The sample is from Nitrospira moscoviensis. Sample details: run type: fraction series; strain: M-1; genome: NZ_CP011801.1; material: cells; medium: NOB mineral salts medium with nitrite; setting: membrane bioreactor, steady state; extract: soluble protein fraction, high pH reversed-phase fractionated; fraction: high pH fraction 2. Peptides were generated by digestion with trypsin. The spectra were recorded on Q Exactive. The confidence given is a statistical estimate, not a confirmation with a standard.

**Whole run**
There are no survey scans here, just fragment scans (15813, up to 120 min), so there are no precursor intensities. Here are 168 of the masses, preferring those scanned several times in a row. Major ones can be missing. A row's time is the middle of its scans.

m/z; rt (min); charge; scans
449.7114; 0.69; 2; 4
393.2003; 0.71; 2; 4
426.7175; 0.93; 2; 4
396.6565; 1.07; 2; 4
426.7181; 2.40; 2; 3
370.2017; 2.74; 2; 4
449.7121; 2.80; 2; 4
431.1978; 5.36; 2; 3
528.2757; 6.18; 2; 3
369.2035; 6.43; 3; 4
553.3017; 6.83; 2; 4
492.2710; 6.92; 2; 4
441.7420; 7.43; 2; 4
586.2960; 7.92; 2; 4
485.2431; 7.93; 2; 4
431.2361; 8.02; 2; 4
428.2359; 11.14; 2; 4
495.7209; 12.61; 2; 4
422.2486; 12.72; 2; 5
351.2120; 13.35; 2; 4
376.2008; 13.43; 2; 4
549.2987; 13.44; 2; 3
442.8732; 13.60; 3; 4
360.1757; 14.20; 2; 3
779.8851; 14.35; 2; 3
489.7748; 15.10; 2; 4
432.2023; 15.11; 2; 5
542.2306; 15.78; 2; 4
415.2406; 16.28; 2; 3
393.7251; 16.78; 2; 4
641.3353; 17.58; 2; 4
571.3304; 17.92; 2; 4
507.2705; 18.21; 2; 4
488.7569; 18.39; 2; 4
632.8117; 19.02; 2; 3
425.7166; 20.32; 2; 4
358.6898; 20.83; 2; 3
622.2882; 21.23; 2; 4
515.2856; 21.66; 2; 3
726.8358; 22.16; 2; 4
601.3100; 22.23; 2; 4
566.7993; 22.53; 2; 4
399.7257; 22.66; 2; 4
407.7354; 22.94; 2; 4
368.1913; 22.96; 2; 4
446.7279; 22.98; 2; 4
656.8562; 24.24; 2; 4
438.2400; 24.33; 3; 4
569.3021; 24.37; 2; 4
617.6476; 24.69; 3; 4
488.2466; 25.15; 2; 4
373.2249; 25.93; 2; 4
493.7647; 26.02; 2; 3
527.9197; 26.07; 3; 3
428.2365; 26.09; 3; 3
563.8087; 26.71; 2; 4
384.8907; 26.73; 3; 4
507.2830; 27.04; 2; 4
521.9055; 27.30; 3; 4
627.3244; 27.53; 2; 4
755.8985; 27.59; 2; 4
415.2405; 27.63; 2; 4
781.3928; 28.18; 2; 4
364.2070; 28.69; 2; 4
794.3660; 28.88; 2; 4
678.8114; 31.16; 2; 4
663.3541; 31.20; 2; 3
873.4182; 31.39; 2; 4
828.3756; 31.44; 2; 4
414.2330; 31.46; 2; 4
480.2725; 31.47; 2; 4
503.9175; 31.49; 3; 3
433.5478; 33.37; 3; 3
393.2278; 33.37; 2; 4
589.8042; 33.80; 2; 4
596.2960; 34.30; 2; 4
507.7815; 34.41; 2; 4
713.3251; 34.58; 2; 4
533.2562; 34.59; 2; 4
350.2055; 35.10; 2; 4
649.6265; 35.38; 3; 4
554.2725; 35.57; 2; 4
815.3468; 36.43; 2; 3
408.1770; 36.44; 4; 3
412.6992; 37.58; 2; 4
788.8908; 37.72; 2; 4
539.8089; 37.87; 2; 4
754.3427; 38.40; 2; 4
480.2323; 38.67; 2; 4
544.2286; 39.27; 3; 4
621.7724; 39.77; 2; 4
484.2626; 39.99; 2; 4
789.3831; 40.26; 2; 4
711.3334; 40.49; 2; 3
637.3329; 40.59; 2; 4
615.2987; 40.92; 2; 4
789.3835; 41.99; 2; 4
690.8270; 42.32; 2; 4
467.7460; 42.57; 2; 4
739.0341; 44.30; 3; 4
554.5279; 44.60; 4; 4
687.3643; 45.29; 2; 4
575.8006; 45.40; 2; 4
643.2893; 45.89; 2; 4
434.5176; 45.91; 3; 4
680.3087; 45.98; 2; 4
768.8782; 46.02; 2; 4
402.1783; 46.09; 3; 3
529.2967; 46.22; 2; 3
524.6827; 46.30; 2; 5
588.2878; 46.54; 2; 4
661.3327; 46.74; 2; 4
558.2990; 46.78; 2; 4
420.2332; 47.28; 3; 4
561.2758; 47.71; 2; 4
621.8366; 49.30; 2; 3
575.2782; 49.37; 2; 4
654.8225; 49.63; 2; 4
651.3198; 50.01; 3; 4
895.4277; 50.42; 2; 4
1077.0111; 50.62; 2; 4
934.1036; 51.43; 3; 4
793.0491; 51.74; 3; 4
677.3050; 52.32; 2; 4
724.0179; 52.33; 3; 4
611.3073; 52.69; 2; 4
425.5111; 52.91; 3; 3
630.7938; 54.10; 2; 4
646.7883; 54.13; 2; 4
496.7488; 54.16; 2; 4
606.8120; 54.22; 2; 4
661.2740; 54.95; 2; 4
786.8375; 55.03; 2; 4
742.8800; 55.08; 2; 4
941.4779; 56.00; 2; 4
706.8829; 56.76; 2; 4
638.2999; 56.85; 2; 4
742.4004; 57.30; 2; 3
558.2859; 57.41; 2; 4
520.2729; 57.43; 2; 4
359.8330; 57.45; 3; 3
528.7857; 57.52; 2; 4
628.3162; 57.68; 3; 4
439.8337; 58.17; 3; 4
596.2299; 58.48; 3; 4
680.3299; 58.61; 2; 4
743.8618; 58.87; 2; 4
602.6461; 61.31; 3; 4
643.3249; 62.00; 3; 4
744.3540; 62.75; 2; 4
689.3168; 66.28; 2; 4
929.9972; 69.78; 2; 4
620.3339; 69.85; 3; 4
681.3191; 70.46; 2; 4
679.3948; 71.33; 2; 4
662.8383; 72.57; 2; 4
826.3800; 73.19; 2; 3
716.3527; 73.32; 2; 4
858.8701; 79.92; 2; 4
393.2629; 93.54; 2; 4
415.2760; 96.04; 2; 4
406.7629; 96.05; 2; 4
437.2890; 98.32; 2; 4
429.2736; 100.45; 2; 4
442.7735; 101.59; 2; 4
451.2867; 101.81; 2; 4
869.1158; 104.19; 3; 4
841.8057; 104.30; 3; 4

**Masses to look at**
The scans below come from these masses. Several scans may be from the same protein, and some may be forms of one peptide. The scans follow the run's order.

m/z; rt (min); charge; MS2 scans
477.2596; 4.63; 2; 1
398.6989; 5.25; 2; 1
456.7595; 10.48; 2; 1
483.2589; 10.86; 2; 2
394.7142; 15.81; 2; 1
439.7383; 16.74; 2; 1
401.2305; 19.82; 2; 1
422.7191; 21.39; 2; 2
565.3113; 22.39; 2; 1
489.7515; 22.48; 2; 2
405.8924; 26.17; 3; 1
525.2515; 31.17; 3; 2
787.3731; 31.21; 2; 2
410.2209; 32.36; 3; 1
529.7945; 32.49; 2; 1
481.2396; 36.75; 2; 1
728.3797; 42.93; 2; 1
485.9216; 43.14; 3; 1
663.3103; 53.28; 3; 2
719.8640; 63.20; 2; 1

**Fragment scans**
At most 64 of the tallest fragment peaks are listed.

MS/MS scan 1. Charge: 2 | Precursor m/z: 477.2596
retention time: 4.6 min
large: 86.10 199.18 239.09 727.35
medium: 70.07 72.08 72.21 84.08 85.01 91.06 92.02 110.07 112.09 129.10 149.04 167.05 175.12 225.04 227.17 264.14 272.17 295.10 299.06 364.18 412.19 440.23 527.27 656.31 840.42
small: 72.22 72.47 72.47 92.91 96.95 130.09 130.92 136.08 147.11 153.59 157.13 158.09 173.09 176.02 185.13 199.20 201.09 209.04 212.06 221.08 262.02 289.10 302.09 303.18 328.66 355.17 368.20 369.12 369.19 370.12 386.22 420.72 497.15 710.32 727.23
Peptide matches:
- LLAESHQR, 99%
From: Putative DNA recombination protein RmuC (NITMOv2_0415, A0A0K2G795)
Marked peaks: [(86.10, "immonium L/I"), (199.18, "a2"), (727.35, "y6"), (227.17, "b2"), (527.27, "y4"), (175.12, "y1"), (656.31, "y5"), (364.18, "y6(2+)"), (112.09, "immonium R-17"), (840.42, "y7"), (440.23, "y3"), (110.07, "immonium H"), (264.14, "y4(2+)"), (185.13, "int(LA)"), (303.18, "y2"), (157.13, "int(LA-28)"), (420.72, "y7(2+)"), (355.17, "y6-18(2+)"), (328.66, "y5(2+)"), (201.09, "int(AE)"), (173.09, "int(AE-28)"), (158.09, "y1-17"), (710.32, "y6-17")]

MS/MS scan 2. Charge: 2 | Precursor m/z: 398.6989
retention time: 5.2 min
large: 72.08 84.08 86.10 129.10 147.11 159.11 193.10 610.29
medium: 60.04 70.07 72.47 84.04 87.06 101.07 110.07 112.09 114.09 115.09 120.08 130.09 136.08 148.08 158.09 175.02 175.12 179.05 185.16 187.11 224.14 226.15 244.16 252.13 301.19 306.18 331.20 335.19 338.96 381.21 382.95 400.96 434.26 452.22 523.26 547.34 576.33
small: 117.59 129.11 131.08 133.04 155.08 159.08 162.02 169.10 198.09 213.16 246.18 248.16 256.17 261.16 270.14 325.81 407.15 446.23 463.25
Peptide matches:
- SVSAYNR, 60%
- something unlisted, 40%
From: Putative DNA recombination protein RmuC (NITMOv2_0415, A0A0K2G795), if the peptide is right
Marked peaks: [(159.11, "a2"), (72.08, "immonium V"), (610.29, "y5"), (136.08, "immonium Y"), (187.11, "b2"), (175.12, "y1"), (87.06, "immonium N"), (60.04, "a1"), (112.09, "immonium R-17"), (452.22, "y3"), (158.09, "y1-17"), (523.26, "y4"), (169.10, "b2-18")]

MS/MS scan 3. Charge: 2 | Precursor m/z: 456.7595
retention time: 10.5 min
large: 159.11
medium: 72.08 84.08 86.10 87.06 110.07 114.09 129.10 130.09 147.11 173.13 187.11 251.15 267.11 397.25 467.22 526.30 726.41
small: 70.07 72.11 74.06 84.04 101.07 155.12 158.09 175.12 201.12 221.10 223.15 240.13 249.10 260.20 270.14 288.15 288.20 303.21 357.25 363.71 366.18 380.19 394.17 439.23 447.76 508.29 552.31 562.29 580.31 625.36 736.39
Peptide matches:
- SVTVEHLK, 99%
From: Peptidase C14 caspase domain-containing protein (NITMOv2_3180, A0A0K2GFF4)
Marked peaks: [(159.11, "a2"), (187.11, "b2"), (726.41, "y6"), (72.08, "immonium V"), (110.07, "immonium H"), (173.13, "int(VT-28)"), (129.10, "y1-18"), (467.22, "int(TVEH)"), (526.30, "y4"), (147.11, "y1"), (397.25, "y3"), (251.15, "int(HL)"), (267.11, "int(EH)"), (84.08, "immonium K-17"), (130.09, "y1-17"), (86.10, "immonium L/I"), (260.20, "y2"), (625.36, "y5"), (201.12, "int(VT)"), (74.06, "immonium T"), (366.18, "int(VEH)"), (380.19, "int(EHL)"), (508.29, "y4-18"), (249.10, "int(EH-18)"), (363.71, "y6(2+)"), (223.15, "int(HL-28)"), (288.15, "b3"), (270.14, "b3-18"), (84.04, "immonium E-18")]

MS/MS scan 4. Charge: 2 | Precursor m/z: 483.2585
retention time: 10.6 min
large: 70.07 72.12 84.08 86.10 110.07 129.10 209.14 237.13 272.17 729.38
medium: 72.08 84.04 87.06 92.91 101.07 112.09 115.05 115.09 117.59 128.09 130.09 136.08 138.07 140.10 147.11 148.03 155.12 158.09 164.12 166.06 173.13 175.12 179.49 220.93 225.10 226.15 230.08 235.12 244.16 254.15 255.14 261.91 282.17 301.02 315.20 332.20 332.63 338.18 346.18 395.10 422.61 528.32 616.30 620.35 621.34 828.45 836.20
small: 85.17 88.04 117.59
Peptide matches:
- HVLGTGEPR, 99%
From: protein-glutamate O-methyltransferase (NITMOv2_3903, A0A0K2GH53)
Marked peaks: [(110.07, "immonium H"), (209.14, "a2"), (70.07, "immonium P"), (86.10, "immonium L/I"), (729.38, "y7"), (272.17, "y2"), (237.13, "b2"), (72.08, "immonium V"), (175.12, "y1"), (112.09, "immonium R-17"), (616.30, "y6"), (255.14, "y2-17"), (332.20, "b3-18"), (828.45, "y8"), (84.04, "immonium E-18"), (158.09, "y1-17")]

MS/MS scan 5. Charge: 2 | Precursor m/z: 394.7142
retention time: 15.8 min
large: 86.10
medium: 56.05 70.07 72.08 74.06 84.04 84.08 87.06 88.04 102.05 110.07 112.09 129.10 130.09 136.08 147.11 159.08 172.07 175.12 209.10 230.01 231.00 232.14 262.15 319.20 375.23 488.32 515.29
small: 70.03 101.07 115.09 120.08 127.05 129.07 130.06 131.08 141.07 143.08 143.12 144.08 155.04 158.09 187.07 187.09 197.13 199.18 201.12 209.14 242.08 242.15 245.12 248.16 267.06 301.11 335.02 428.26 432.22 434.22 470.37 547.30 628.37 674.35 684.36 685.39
Peptide matches:
- NGELLSR, 98%
From: DUF5615 domain-containing protein (NITMOv2_1416, A0A0K2GA65)
Marked peaks: [(86.10, "immonium L/I"), (175.12, "y1"), (375.23, "y3"), (488.32, "y4"), (102.05, "immonium E"), (262.15, "y2"), (172.07, "b2"), (84.04, "immonium E-18"), (87.06, "a1"), (112.09, "immonium R-17"), (158.09, "y1-17"), (144.08, "a2"), (301.11, "b3"), (155.04, "b2-17"), (245.12, "y2-17")]

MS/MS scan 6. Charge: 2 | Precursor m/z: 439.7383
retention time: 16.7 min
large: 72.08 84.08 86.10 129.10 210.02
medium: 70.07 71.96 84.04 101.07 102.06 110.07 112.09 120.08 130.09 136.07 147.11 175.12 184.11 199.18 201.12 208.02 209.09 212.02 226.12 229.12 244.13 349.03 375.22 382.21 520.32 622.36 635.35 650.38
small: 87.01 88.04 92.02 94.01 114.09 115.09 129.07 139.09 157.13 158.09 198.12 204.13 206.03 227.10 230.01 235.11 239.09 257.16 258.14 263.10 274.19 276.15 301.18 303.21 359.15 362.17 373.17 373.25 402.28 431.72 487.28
Peptide matches:
- DKDFVVR, 95%
From: HEAT repeat domain-containing protein (NITMOv2_4500, A0A0K2GJ22)
Marked peaks: [(72.08, "immonium V"), (84.08, "immonium K-17"), (175.12, "y1"), (635.35, "y5"), (226.12, "b2-18"), (120.08, "immonium F"), (520.32, "y4"), (244.13, "b2"), (112.09, "immonium R-17"), (373.25, "y3"), (274.19, "y2"), (362.17, "int(DFV)"), (88.04, "a1"), (359.15, "b3"), (158.09, "y1-17"), (257.16, "y2-17"), (227.10, "b2-17")]

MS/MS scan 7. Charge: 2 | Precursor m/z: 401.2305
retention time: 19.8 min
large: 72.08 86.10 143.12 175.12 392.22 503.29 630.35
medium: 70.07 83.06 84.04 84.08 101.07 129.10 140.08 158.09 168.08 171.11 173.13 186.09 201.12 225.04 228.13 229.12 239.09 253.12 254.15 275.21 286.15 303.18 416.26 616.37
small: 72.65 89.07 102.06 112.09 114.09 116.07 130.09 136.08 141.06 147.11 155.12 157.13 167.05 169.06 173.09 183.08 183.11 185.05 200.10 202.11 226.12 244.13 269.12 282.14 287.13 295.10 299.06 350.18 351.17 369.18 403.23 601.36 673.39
Peptide matches:
- QGLSIQR, 99%
From: DNA gyrase subunit B (gyrB, A0A0K2G792)
Marked peaks: [(86.10, "immonium L/I"), (143.12, "int(GL-28)"), (392.22, "precursor-18(2+)"), (175.12, "y1"), (503.29, "y4"), (168.08, "b2-18"), (303.18, "y2"), (171.11, "int(GL)"), (201.12, "int(LS)"), (101.07, "a1"), (84.04, "immonium Q-17"), (416.26, "y3"), (173.13, "int(LS-28)"), (286.15, "y2-17"), (616.37, "y5"), (158.09, "a2"), (186.09, "b2"), (673.39, "y6"), (112.09, "immonium R-17"), (169.06, "b2-17"), (183.11, "int(LS-18)"), (369.18, "b4-17"), (282.14, "b3-17")]

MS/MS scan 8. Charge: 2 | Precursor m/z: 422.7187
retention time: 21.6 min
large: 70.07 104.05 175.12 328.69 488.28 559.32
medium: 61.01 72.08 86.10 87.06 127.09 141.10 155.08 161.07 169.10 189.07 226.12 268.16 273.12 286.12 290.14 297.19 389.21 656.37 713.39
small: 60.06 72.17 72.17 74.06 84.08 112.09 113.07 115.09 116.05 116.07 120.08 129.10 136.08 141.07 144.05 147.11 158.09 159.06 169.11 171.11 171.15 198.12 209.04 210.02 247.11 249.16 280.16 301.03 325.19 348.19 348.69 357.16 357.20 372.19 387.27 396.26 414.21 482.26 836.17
Peptide matches:
- MGPAVVDR, 99%
From: HEAT repeat domain-containing protein (NITMOv2_4500, A0A0K2GJ22)
Marked peaks: [(70.07, "immonium P"), (104.05, "immonium M"), (559.32, "y5"), (328.69, "y6(2+)"), (488.28, "y4"), (175.12, "y1"), (169.10, "int(PA)"), (389.21, "y3"), (141.10, "int(PA-28)"), (713.39, "y7"), (127.09, "int(GP-28)"), (155.08, "int(GP)"), (189.07, "b2"), (656.37, "y6"), (226.12, "int(GPA)"), (161.07, "a2"), (290.14, "y2"), (286.12, "b3"), (268.16, "int(PAV)"), (72.08, "immonium V"), (273.12, "y2-17"), (325.19, "int(GPAV)"), (158.09, "y1-17"), (112.09, "immonium R-17"), (357.20, "y7(2+)"), (414.21, "precursor-17(2+)"), (171.11, "int(AV)"), (482.26, "int(PAVVD)"), (372.19, "y3-17"), (348.19, "y7-18(2+)"), (357.16, "b4"), (348.69, "y7-17(2+)"), (280.16, "y5(2+)")]

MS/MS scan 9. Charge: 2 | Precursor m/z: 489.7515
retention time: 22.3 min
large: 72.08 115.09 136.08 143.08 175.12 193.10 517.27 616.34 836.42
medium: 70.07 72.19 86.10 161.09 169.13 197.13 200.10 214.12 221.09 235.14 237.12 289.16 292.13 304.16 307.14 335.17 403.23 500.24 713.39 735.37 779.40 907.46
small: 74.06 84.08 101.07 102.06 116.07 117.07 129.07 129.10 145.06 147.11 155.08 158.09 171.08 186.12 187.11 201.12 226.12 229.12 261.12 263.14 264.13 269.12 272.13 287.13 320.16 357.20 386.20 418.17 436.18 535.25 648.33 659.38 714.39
Peptide matches:
- AAGYVNVER, 99%
From: Sulfopyruvate decarboxylase, beta subunit (comE, A0A0K2G7V5)
Marked peaks: [(115.09, "a2"), (136.08, "immonium Y"), (143.08, "b2"), (616.34, "y5"), (517.27, "y4"), (72.08, "immonium V"), (836.42, "y7"), (193.10, "int(GY-28)"), (175.12, "y1"), (200.10, "b3"), (221.09, "int(GY)"), (779.40, "y6"), (403.23, "y3"), (214.12, "int(VN)"), (500.24, "y4-17"), (235.14, "int(YV-28)"), (304.16, "y2"), (292.13, "int(AGY)"), (907.46, "y8"), (287.13, "y2-17"), (158.09, "y1-17"), (101.07, "int(AG-28)"), (320.16, "int(GYV)"), (102.06, "immonium E"), (201.12, "int(VE-28)"), (129.07, "int(AG)"), (386.20, "y3-17"), (229.12, "int(VE)"), (186.12, "int(VN-28)"), (263.14, "int(YV)")]

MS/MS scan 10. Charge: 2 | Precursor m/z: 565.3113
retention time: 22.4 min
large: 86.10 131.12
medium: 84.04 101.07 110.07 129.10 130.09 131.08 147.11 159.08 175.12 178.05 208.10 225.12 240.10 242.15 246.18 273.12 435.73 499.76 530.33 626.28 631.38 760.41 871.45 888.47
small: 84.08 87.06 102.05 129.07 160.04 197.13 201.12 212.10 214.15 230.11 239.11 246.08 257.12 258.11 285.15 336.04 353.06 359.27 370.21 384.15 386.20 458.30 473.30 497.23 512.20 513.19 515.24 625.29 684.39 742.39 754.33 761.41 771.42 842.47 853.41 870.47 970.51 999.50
Peptide matches:
- LQQETGNLVK, 99%
From: Putative DNA recombination protein RmuC (NITMOv2_0415, A0A0K2G795)
Marked peaks: [(86.10, "immonium L/I"), (242.15, "b2"), (131.08, "int(TG-28)"), (147.11, "y1"), (225.12, "b2-17"), (871.45, "y8-17"), (631.38, "y6"), (101.07, "immonium Q"), (888.47, "y8"), (159.08, "int(TG)"), (246.18, "y2"), (530.33, "y5"), (760.41, "y7"), (499.76, "y9-18(2+)"), (273.12, "int(TGN)"), (129.10, "y1-18"), (130.09, "y1-17"), (84.04, "immonium E-18"), (240.10, "int(QE-18)"), (435.73, "y8-18(2+)"), (870.47, "y8-18"), (999.50, "y9-17"), (84.08, "immonium K-17"), (359.27, "y3"), (258.11, "int(QE)"), (285.15, "int(GNL)"), (386.20, "int(TGNL)"), (754.33, "b7-17"), (87.06, "immonium N"), (214.15, "a2"), (102.05, "immonium E"), (230.11, "int(QE-28)"), (257.12, "int(QQ)"), (370.21, "b3"), (473.30, "y4")]

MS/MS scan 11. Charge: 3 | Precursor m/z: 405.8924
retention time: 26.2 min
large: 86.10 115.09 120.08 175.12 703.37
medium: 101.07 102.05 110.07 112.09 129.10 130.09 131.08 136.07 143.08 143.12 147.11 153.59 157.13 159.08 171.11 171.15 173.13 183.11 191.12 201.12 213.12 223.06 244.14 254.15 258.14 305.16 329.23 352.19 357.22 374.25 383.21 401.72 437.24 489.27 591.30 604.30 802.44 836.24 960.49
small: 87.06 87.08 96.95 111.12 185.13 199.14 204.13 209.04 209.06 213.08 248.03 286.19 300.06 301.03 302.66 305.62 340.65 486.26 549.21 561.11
Peptide matches:
- AALSAVVDN(deam)AKR, 99%
From: DNA gyrase subunit B (gyrB, A0A0K2G792)
Marked peaks: [(86.10, "immonium L/I"), (115.09, "a2"), (175.12, "y1"), (703.37, "y6"), (489.27, "y4"), (604.30, "y5"), (374.25, "y3"), (143.08, "b2"), (159.08, "int(SA)"), (131.08, "int(SA-28)"), (173.13, "int(LS-28)"), (143.12, "int(AV-28)"), (171.11, "int(AV)"), (201.12, "int(LS)"), (258.14, "int(SAV)"), (112.09, "immonium R-17"), (157.13, "int(AL-28)"), (401.72, "y7(2+)"), (352.19, "y6(2+)"), (183.11, "int(LS-18)"), (802.44, "y7"), (357.22, "y3-17"), (171.15, "int(VV-28)"), (960.49, "y9"), (437.24, "y8(2+)"), (185.13, "int(AL)"), (302.66, "y5(2+)"), (286.19, "y2-17"), (199.14, "int(VV)")]

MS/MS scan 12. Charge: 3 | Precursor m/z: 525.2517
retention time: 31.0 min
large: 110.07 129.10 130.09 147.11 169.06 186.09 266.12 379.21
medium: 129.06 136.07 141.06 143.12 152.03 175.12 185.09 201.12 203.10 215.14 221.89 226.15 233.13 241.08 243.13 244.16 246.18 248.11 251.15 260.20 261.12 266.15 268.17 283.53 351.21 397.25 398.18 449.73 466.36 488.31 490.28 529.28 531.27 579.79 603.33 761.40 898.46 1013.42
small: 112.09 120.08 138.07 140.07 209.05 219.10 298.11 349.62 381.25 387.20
Peptide matches:
- GQETPYHGTDELVK, 99%
From: DNA gyrase subunit B (gyrB, A0A0K2G792)
Marked peaks: [(110.07, "immonium H"), (147.11, "y1"), (129.10, "y1-18"), (169.06, "b2-17"), (186.09, "b2"), (130.09, "y1-17"), (449.73, "y8(2+)"), (761.40, "y7"), (136.07, "immonium Y"), (246.18, "y2"), (579.79, "y10(2+)"), (898.46, "y8"), (488.31, "y4"), (531.27, "y9(2+)"), (603.33, "y5"), (398.18, "int(PYH)"), (298.11, "b3-17")]

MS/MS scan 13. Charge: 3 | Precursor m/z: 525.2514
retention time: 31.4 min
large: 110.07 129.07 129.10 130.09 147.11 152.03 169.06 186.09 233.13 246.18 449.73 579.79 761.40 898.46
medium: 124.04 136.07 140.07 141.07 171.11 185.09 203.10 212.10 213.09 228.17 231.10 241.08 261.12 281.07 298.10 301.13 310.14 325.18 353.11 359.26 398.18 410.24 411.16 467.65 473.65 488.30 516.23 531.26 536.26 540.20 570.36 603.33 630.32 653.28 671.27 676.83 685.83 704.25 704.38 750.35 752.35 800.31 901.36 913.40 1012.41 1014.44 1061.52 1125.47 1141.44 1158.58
The same precursor as scan 12 and at about the same time. Recurring here: scan 12's y2, y4, y5, y7, y8, y8(2+), y9(2+) and y10(2+).
Peptide matches:
- GQETPYHGTDELVK, 99%
From: DNA gyrase subunit B (gyrB, A0A0K2G792)
Marked peaks: [(147.11, "y1"), (169.06, "b2-17"), (186.09, "b2"), (129.10, "y1-18"), (110.07, "immonium H"), (130.09, "y1-17"), (449.73, "y8(2+)"), (761.40, "y7"), (579.79, "y10(2+)"), (246.18, "y2"), (898.46, "y8"), (233.13, "int(PY-28)"), (136.07, "immonium Y"), (213.09, "int(ET-18)"), (359.26, "y3"), (488.30, "y4"), (398.18, "int(PYH)"), (531.26, "y9(2+)"), (301.13, "int(YH)"), (261.12, "int(PY)"), (203.10, "int(ET-28)"), (685.83, "y12-18(2+)"), (671.27, "int(PYHGTD)"), (1061.52, "y9"), (704.38, "y6"), (298.10, "b3-17"), (228.17, "y2-18"), (630.32, "y11(2+)"), (231.10, "int(ET)"), (1158.58, "y10"), (750.35, "y13-17(2+)"), (603.33, "y5"), (411.16, "int(HGTD)")]

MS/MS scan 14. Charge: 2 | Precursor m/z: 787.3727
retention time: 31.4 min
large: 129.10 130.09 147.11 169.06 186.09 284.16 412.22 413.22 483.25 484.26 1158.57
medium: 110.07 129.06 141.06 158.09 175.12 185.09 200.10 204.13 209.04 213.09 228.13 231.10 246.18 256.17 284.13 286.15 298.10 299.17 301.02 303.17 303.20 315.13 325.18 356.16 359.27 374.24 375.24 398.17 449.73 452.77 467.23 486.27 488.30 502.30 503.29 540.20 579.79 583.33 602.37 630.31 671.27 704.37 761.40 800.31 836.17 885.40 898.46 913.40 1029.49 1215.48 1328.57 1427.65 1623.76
Same neutral mass as scan 13, at another charge and at about the same time. Shared peaks include that scan's y4, y6, y7, y8, y8(2+), y10, y10(2+) and y11(2+).
Peptide matches:
- GQETPYHGTDELVK, 99%
From: DNA gyrase subunit B (gyrB, A0A0K2G792)
Marked peaks: [(186.09, "b2"), (147.11, "y1"), (1158.57, "y10"), (129.10, "y1-18"), (130.09, "y1-17"), (169.06, "b2-17"), (246.18, "y2"), (761.40, "y7"), (898.46, "y8"), (315.13, "b3"), (449.73, "y8(2+)"), (579.79, "y10(2+)"), (1215.48, "b11"), (1328.57, "b12"), (110.07, "immonium H"), (671.27, "int(PYHGTD)"), (298.10, "b3-17"), (359.27, "y3"), (630.31, "y11(2+)"), (158.09, "a2"), (398.17, "b7-18(2+)"), (1427.65, "b13"), (704.37, "y6"), (488.30, "y4")]

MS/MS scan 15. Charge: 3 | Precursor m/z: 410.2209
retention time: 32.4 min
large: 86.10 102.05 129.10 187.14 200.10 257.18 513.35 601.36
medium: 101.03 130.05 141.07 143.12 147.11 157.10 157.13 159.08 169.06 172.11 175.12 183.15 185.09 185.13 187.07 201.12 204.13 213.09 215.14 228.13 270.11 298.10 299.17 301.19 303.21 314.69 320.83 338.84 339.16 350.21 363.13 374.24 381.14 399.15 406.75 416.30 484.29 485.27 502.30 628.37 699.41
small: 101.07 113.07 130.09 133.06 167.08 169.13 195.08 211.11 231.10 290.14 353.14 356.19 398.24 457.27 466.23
Peptide matches:
- EGETIADPLKR, 99%
From: General secretion pathway protein F (gspF, A0A0K2GC48)
Marked peaks: [(257.18, "y4(2+)"), (513.35, "y4"), (86.10, "immonium L/I"), (187.14, "int(TI-28)"), (102.05, "a1"), (169.06, "b2-18"), (175.12, "y1"), (699.41, "y6"), (350.21, "y6(2+)"), (187.07, "b2"), (303.21, "y2"), (416.30, "y3"), (157.13, "int(IA-28)"), (159.08, "a2"), (314.69, "y5(2+)"), (185.09, "int(DP-28)"), (215.14, "int(TI)"), (213.09, "int(DP)"), (185.13, "int(IA)"), (406.75, "y7(2+)"), (628.37, "y5"), (298.10, "b3-18"), (399.15, "b4-18"), (398.24, "y7-17(2+)"), (457.27, "y8(2+)"), (231.10, "int(ET)")]

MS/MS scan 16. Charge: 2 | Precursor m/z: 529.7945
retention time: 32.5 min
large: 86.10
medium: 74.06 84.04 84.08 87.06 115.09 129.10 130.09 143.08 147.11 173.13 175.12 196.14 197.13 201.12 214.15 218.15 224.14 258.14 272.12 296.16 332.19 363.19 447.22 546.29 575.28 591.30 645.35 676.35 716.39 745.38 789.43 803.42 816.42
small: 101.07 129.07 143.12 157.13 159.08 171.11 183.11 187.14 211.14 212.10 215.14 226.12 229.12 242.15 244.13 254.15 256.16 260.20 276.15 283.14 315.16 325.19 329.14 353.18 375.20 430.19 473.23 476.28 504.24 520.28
Against scan 11, the neutral mass is about 157.08 Da lighter. The peaks in common include scan 11's b2. Moved by the same mass: that scan's y4 to 332.19 (y3 here), y5 to 447.22 (y4 here), y6 to 546.29 (y5 here), y7 to 645.35 (y6 here), y9 to 803.42 (y8 here).
Peptide matches:
- AALSAVVDNAK, 99%
From: DNA gyrase subunit B (gyrB, A0A0K2G792)
Marked peaks: [(86.10, "immonium L/I"), (129.10, "y1-18"), (147.11, "y1"), (143.08, "b2"), (803.42, "y8"), (546.29, "y5"), (115.09, "a2"), (201.12, "y2-17"), (645.35, "y6"), (84.08, "immonium K-17"), (258.14, "int(SAV)"), (447.22, "y4"), (716.39, "y7"), (87.06, "immonium N"), (332.19, "y3"), (218.15, "y2"), (130.09, "y1-17"), (256.16, "b3"), (325.19, "b4-18"), (143.12, "int(AV-28)"), (430.19, "y4-17"), (315.16, "y3-17"), (329.14, "int(VDN)"), (171.11, "int(AV)"), (159.08, "int(SA)")]

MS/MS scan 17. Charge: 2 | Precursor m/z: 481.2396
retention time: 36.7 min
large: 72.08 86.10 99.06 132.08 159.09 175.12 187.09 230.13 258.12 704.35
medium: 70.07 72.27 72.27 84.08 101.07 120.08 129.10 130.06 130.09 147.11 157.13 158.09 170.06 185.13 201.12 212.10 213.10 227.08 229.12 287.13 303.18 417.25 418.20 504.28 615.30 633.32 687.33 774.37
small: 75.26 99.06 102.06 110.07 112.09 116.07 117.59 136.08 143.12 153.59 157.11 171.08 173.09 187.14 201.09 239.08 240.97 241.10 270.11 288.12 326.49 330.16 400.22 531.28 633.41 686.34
Peptide matches:
- AWAESLER, 99%
From: Acetylglutamate kinase (argB, A0A0K2G6U8)
Marked peaks: [(704.35, "y6"), (230.13, "a2"), (86.10, "immonium L/I"), (258.12, "b2"), (159.09, "immonium W"), (175.12, "y1"), (633.32, "y5"), (504.28, "y4"), (201.12, "int(SL)"), (287.13, "y2-17"), (158.09, "y1-17"), (687.33, "y6-17"), (417.25, "y3"), (615.30, "y5-18"), (201.09, "int(AE)"), (270.11, "int(AES-18)"), (102.06, "immonium E"), (112.09, "immonium R-17"), (173.09, "int(AE-28)"), (288.12, "int(AES)"), (686.34, "y6-18"), (330.16, "int(ESL)"), (157.11, "y1-18"), (400.22, "y3-17")]

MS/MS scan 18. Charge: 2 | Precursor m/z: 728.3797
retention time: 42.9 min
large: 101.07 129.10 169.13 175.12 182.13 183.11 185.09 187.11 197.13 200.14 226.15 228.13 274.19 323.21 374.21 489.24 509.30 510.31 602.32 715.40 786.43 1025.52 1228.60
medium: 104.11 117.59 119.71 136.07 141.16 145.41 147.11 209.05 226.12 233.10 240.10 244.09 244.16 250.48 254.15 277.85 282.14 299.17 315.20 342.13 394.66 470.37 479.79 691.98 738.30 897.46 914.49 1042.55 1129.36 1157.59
Peptide matches:
- QVADQQALLDQAR, 99%
From: Putative DNA recombination protein RmuC (NITMOv2_0415, A0A0K2G795)
Marked peaks: [(200.14, "a2"), (175.12, "y1"), (374.21, "y3"), (715.40, "y6"), (1228.60, "y11"), (489.24, "y4"), (786.43, "y7"), (228.13, "b2"), (602.32, "y5"), (1025.52, "y9-17"), (101.07, "a1"), (1157.59, "y10"), (914.49, "y8"), (282.14, "b3-17"), (1042.55, "y9"), (897.46, "y8-17"), (299.17, "b3")]

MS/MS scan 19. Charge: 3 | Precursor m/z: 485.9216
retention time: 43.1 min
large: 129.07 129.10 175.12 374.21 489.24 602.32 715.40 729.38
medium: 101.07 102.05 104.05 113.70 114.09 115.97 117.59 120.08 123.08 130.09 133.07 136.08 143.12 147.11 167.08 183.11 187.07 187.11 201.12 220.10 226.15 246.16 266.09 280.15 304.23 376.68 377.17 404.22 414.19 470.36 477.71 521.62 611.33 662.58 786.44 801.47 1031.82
Same neutral mass as scan 18, in a different charge state and at about the same time. Shared peaks include scan 18's y1, y3, y4, y5, y6 and y7.
Peptide matches:
- QVADQQALLDQAR, 99%
From: Putative DNA recombination protein RmuC (NITMOv2_0415, A0A0K2G795)
Marked peaks: [(602.32, "y5"), (489.24, "y4"), (374.21, "y3"), (175.12, "y1"), (715.40, "y6"), (101.07, "a1"), (786.44, "y7"), (414.19, "b4"), (246.16, "y2")]

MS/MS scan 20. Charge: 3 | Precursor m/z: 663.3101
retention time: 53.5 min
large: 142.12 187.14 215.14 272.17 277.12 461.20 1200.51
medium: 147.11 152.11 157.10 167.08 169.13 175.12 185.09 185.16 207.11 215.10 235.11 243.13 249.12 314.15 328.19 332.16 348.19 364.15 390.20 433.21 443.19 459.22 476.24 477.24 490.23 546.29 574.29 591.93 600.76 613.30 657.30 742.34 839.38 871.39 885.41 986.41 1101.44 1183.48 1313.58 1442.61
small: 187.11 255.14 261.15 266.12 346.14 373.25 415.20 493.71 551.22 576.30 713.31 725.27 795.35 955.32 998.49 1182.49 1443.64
Peptide matches:
- LTPSFEIVDDEEHQSNK, 99%
From: DNA gyrase subunit B (gyrB, A0A0K2G792)
Marked peaks: [(187.14, "a2"), (461.20, "int(PSFE)"), (1200.51, "y10"), (215.14, "b2"), (1101.44, "y9"), (364.15, "int(SFE)"), (613.30, "y5"), (147.11, "y1"), (986.41, "y8"), (314.15, "int(PSF-18)"), (348.19, "y3"), (433.21, "int(TPSF)"), (600.76, "y10(2+)"), (459.22, "y4-17"), (390.20, "int(FEI)"), (1313.58, "y11"), (871.39, "y7"), (742.34, "y6"), (657.30, "y11(2+)"), (476.24, "y4"), (332.16, "int(PSF)"), (328.19, "int(IVD)"), (1183.48, "y10-17"), (1442.61, "y12"), (546.29, "b5"), (591.93, "y15(3+)"), (261.15, "y2"), (551.22, "y9(2+)"), (493.71, "y8(2+)"), (713.31, "y12-17(2+)"), (346.14, "int(SFE-18)"), (795.35, "y13(2+)"), (1182.49, "y10-18")]

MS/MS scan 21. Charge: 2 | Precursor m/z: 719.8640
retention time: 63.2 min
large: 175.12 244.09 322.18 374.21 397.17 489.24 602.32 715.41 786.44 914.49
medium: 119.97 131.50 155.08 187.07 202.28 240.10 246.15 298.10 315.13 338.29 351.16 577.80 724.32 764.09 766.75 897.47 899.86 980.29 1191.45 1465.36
Compared with scan 19, the neutral mass is about 17.03 Da lighter. Recurring here: that scan's y1, y2, y3, y4, y5, y6 and y7. Shifted by that mass: that scan's b4 to 397.17.
Peptide matches:
- (pyro)-QVADQQALLDQAR, 99%
From: Putative DNA recombination protein RmuC (NITMOv2_0415, A0A0K2G795)
Marked peaks: [(786.44, "y7"), (715.41, "y6"), (175.12, "y1"), (602.32, "y5"), (374.21, "y3"), (914.49, "y8"), (244.09, "int(DQ)"), (397.17, "b4"), (489.24, "y4"), (315.13, "int(ADQ)"), (724.32, "b7"), (897.47, "y8-17"), (187.07, "int(AD)"), (246.15, "y2")]

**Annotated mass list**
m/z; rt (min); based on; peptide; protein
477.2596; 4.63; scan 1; LLAESHQR; Putative DNA recombination protein RmuC (A0A0K2G795)
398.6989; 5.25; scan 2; SVSAYNR (uncertain); Putative DNA recombination protein RmuC (A0A0K2G795), if the peptide is right
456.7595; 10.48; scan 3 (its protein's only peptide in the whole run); SVTVEHLK; Peptidase C14 caspase domain-containing protein (A0A0K2GFF4) (rests on one peptide)
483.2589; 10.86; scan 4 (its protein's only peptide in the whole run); HVLGTGEPR; protein-glutamate O-methyltransferase (A0A0K2GH53) (rests on one peptide)
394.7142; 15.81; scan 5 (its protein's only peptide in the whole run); NGELLSR; DUF5615 domain-containing protein (A0A0K2GA65) (rests on one peptide)
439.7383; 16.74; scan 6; DKDFVVR; HEAT repeat domain-containing protein (A0A0K2GJ22)
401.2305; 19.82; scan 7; QGLSIQR; gyrB
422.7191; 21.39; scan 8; MGPAVVDR; HEAT repeat domain-containing protein (A0A0K2GJ22)
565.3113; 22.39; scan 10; LQQETGNLVK; Putative DNA recombination protein RmuC (A0A0K2G795)
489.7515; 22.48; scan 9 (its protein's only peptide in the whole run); AAGYVNVER; comE (rests on one peptide)
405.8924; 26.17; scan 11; AALSAVVDN(deam)AKR; gyrB
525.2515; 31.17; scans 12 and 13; GQETPYHGTDELVK; gyrB
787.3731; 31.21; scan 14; GQETPYHGTDELVK; gyrB
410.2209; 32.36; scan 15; EGETIADPLKR; gspF
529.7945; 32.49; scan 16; AALSAVVDNAK; gyrB
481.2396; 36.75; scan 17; AWAESLER; argB
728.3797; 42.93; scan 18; QVADQQALLDQAR; Putative DNA recombination protein RmuC (A0A0K2G795)
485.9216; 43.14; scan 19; QVADQQALLDQAR; Putative DNA recombination protein RmuC (A0A0K2G795)
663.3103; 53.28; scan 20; LTPSFEIVDDEEHQSNK; gyrB
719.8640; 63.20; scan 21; (pyro)-QVADQQALLDQAR; Putative DNA recombination protein RmuC (A0A0K2G795)

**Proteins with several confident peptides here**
- Scans 1, 10, 18, 19 and 21: 3 peptides of Putative DNA recombination protein RmuC (NITMOv2_0415, A0A0K2G795). These scans cover residues 95-107 and 193-210 of its 465 residues. Scan 2 may belong here too.
- Scans 6 and 8: 2 peptides of HEAT repeat domain-containing protein (NITMOv2_4500, A0A0K2GJ22). These scans cover residues 92-99 and 198-204 of its 454 residues.
- Scans 7, 11, 12, 13, 14, 16 and 20: 5 peptides of DNA gyrase subunit B (gyrB, A0A0K2G792). These scans cover residues 643-654, 663-679, 729-742 and 750-756 of its 822 residues.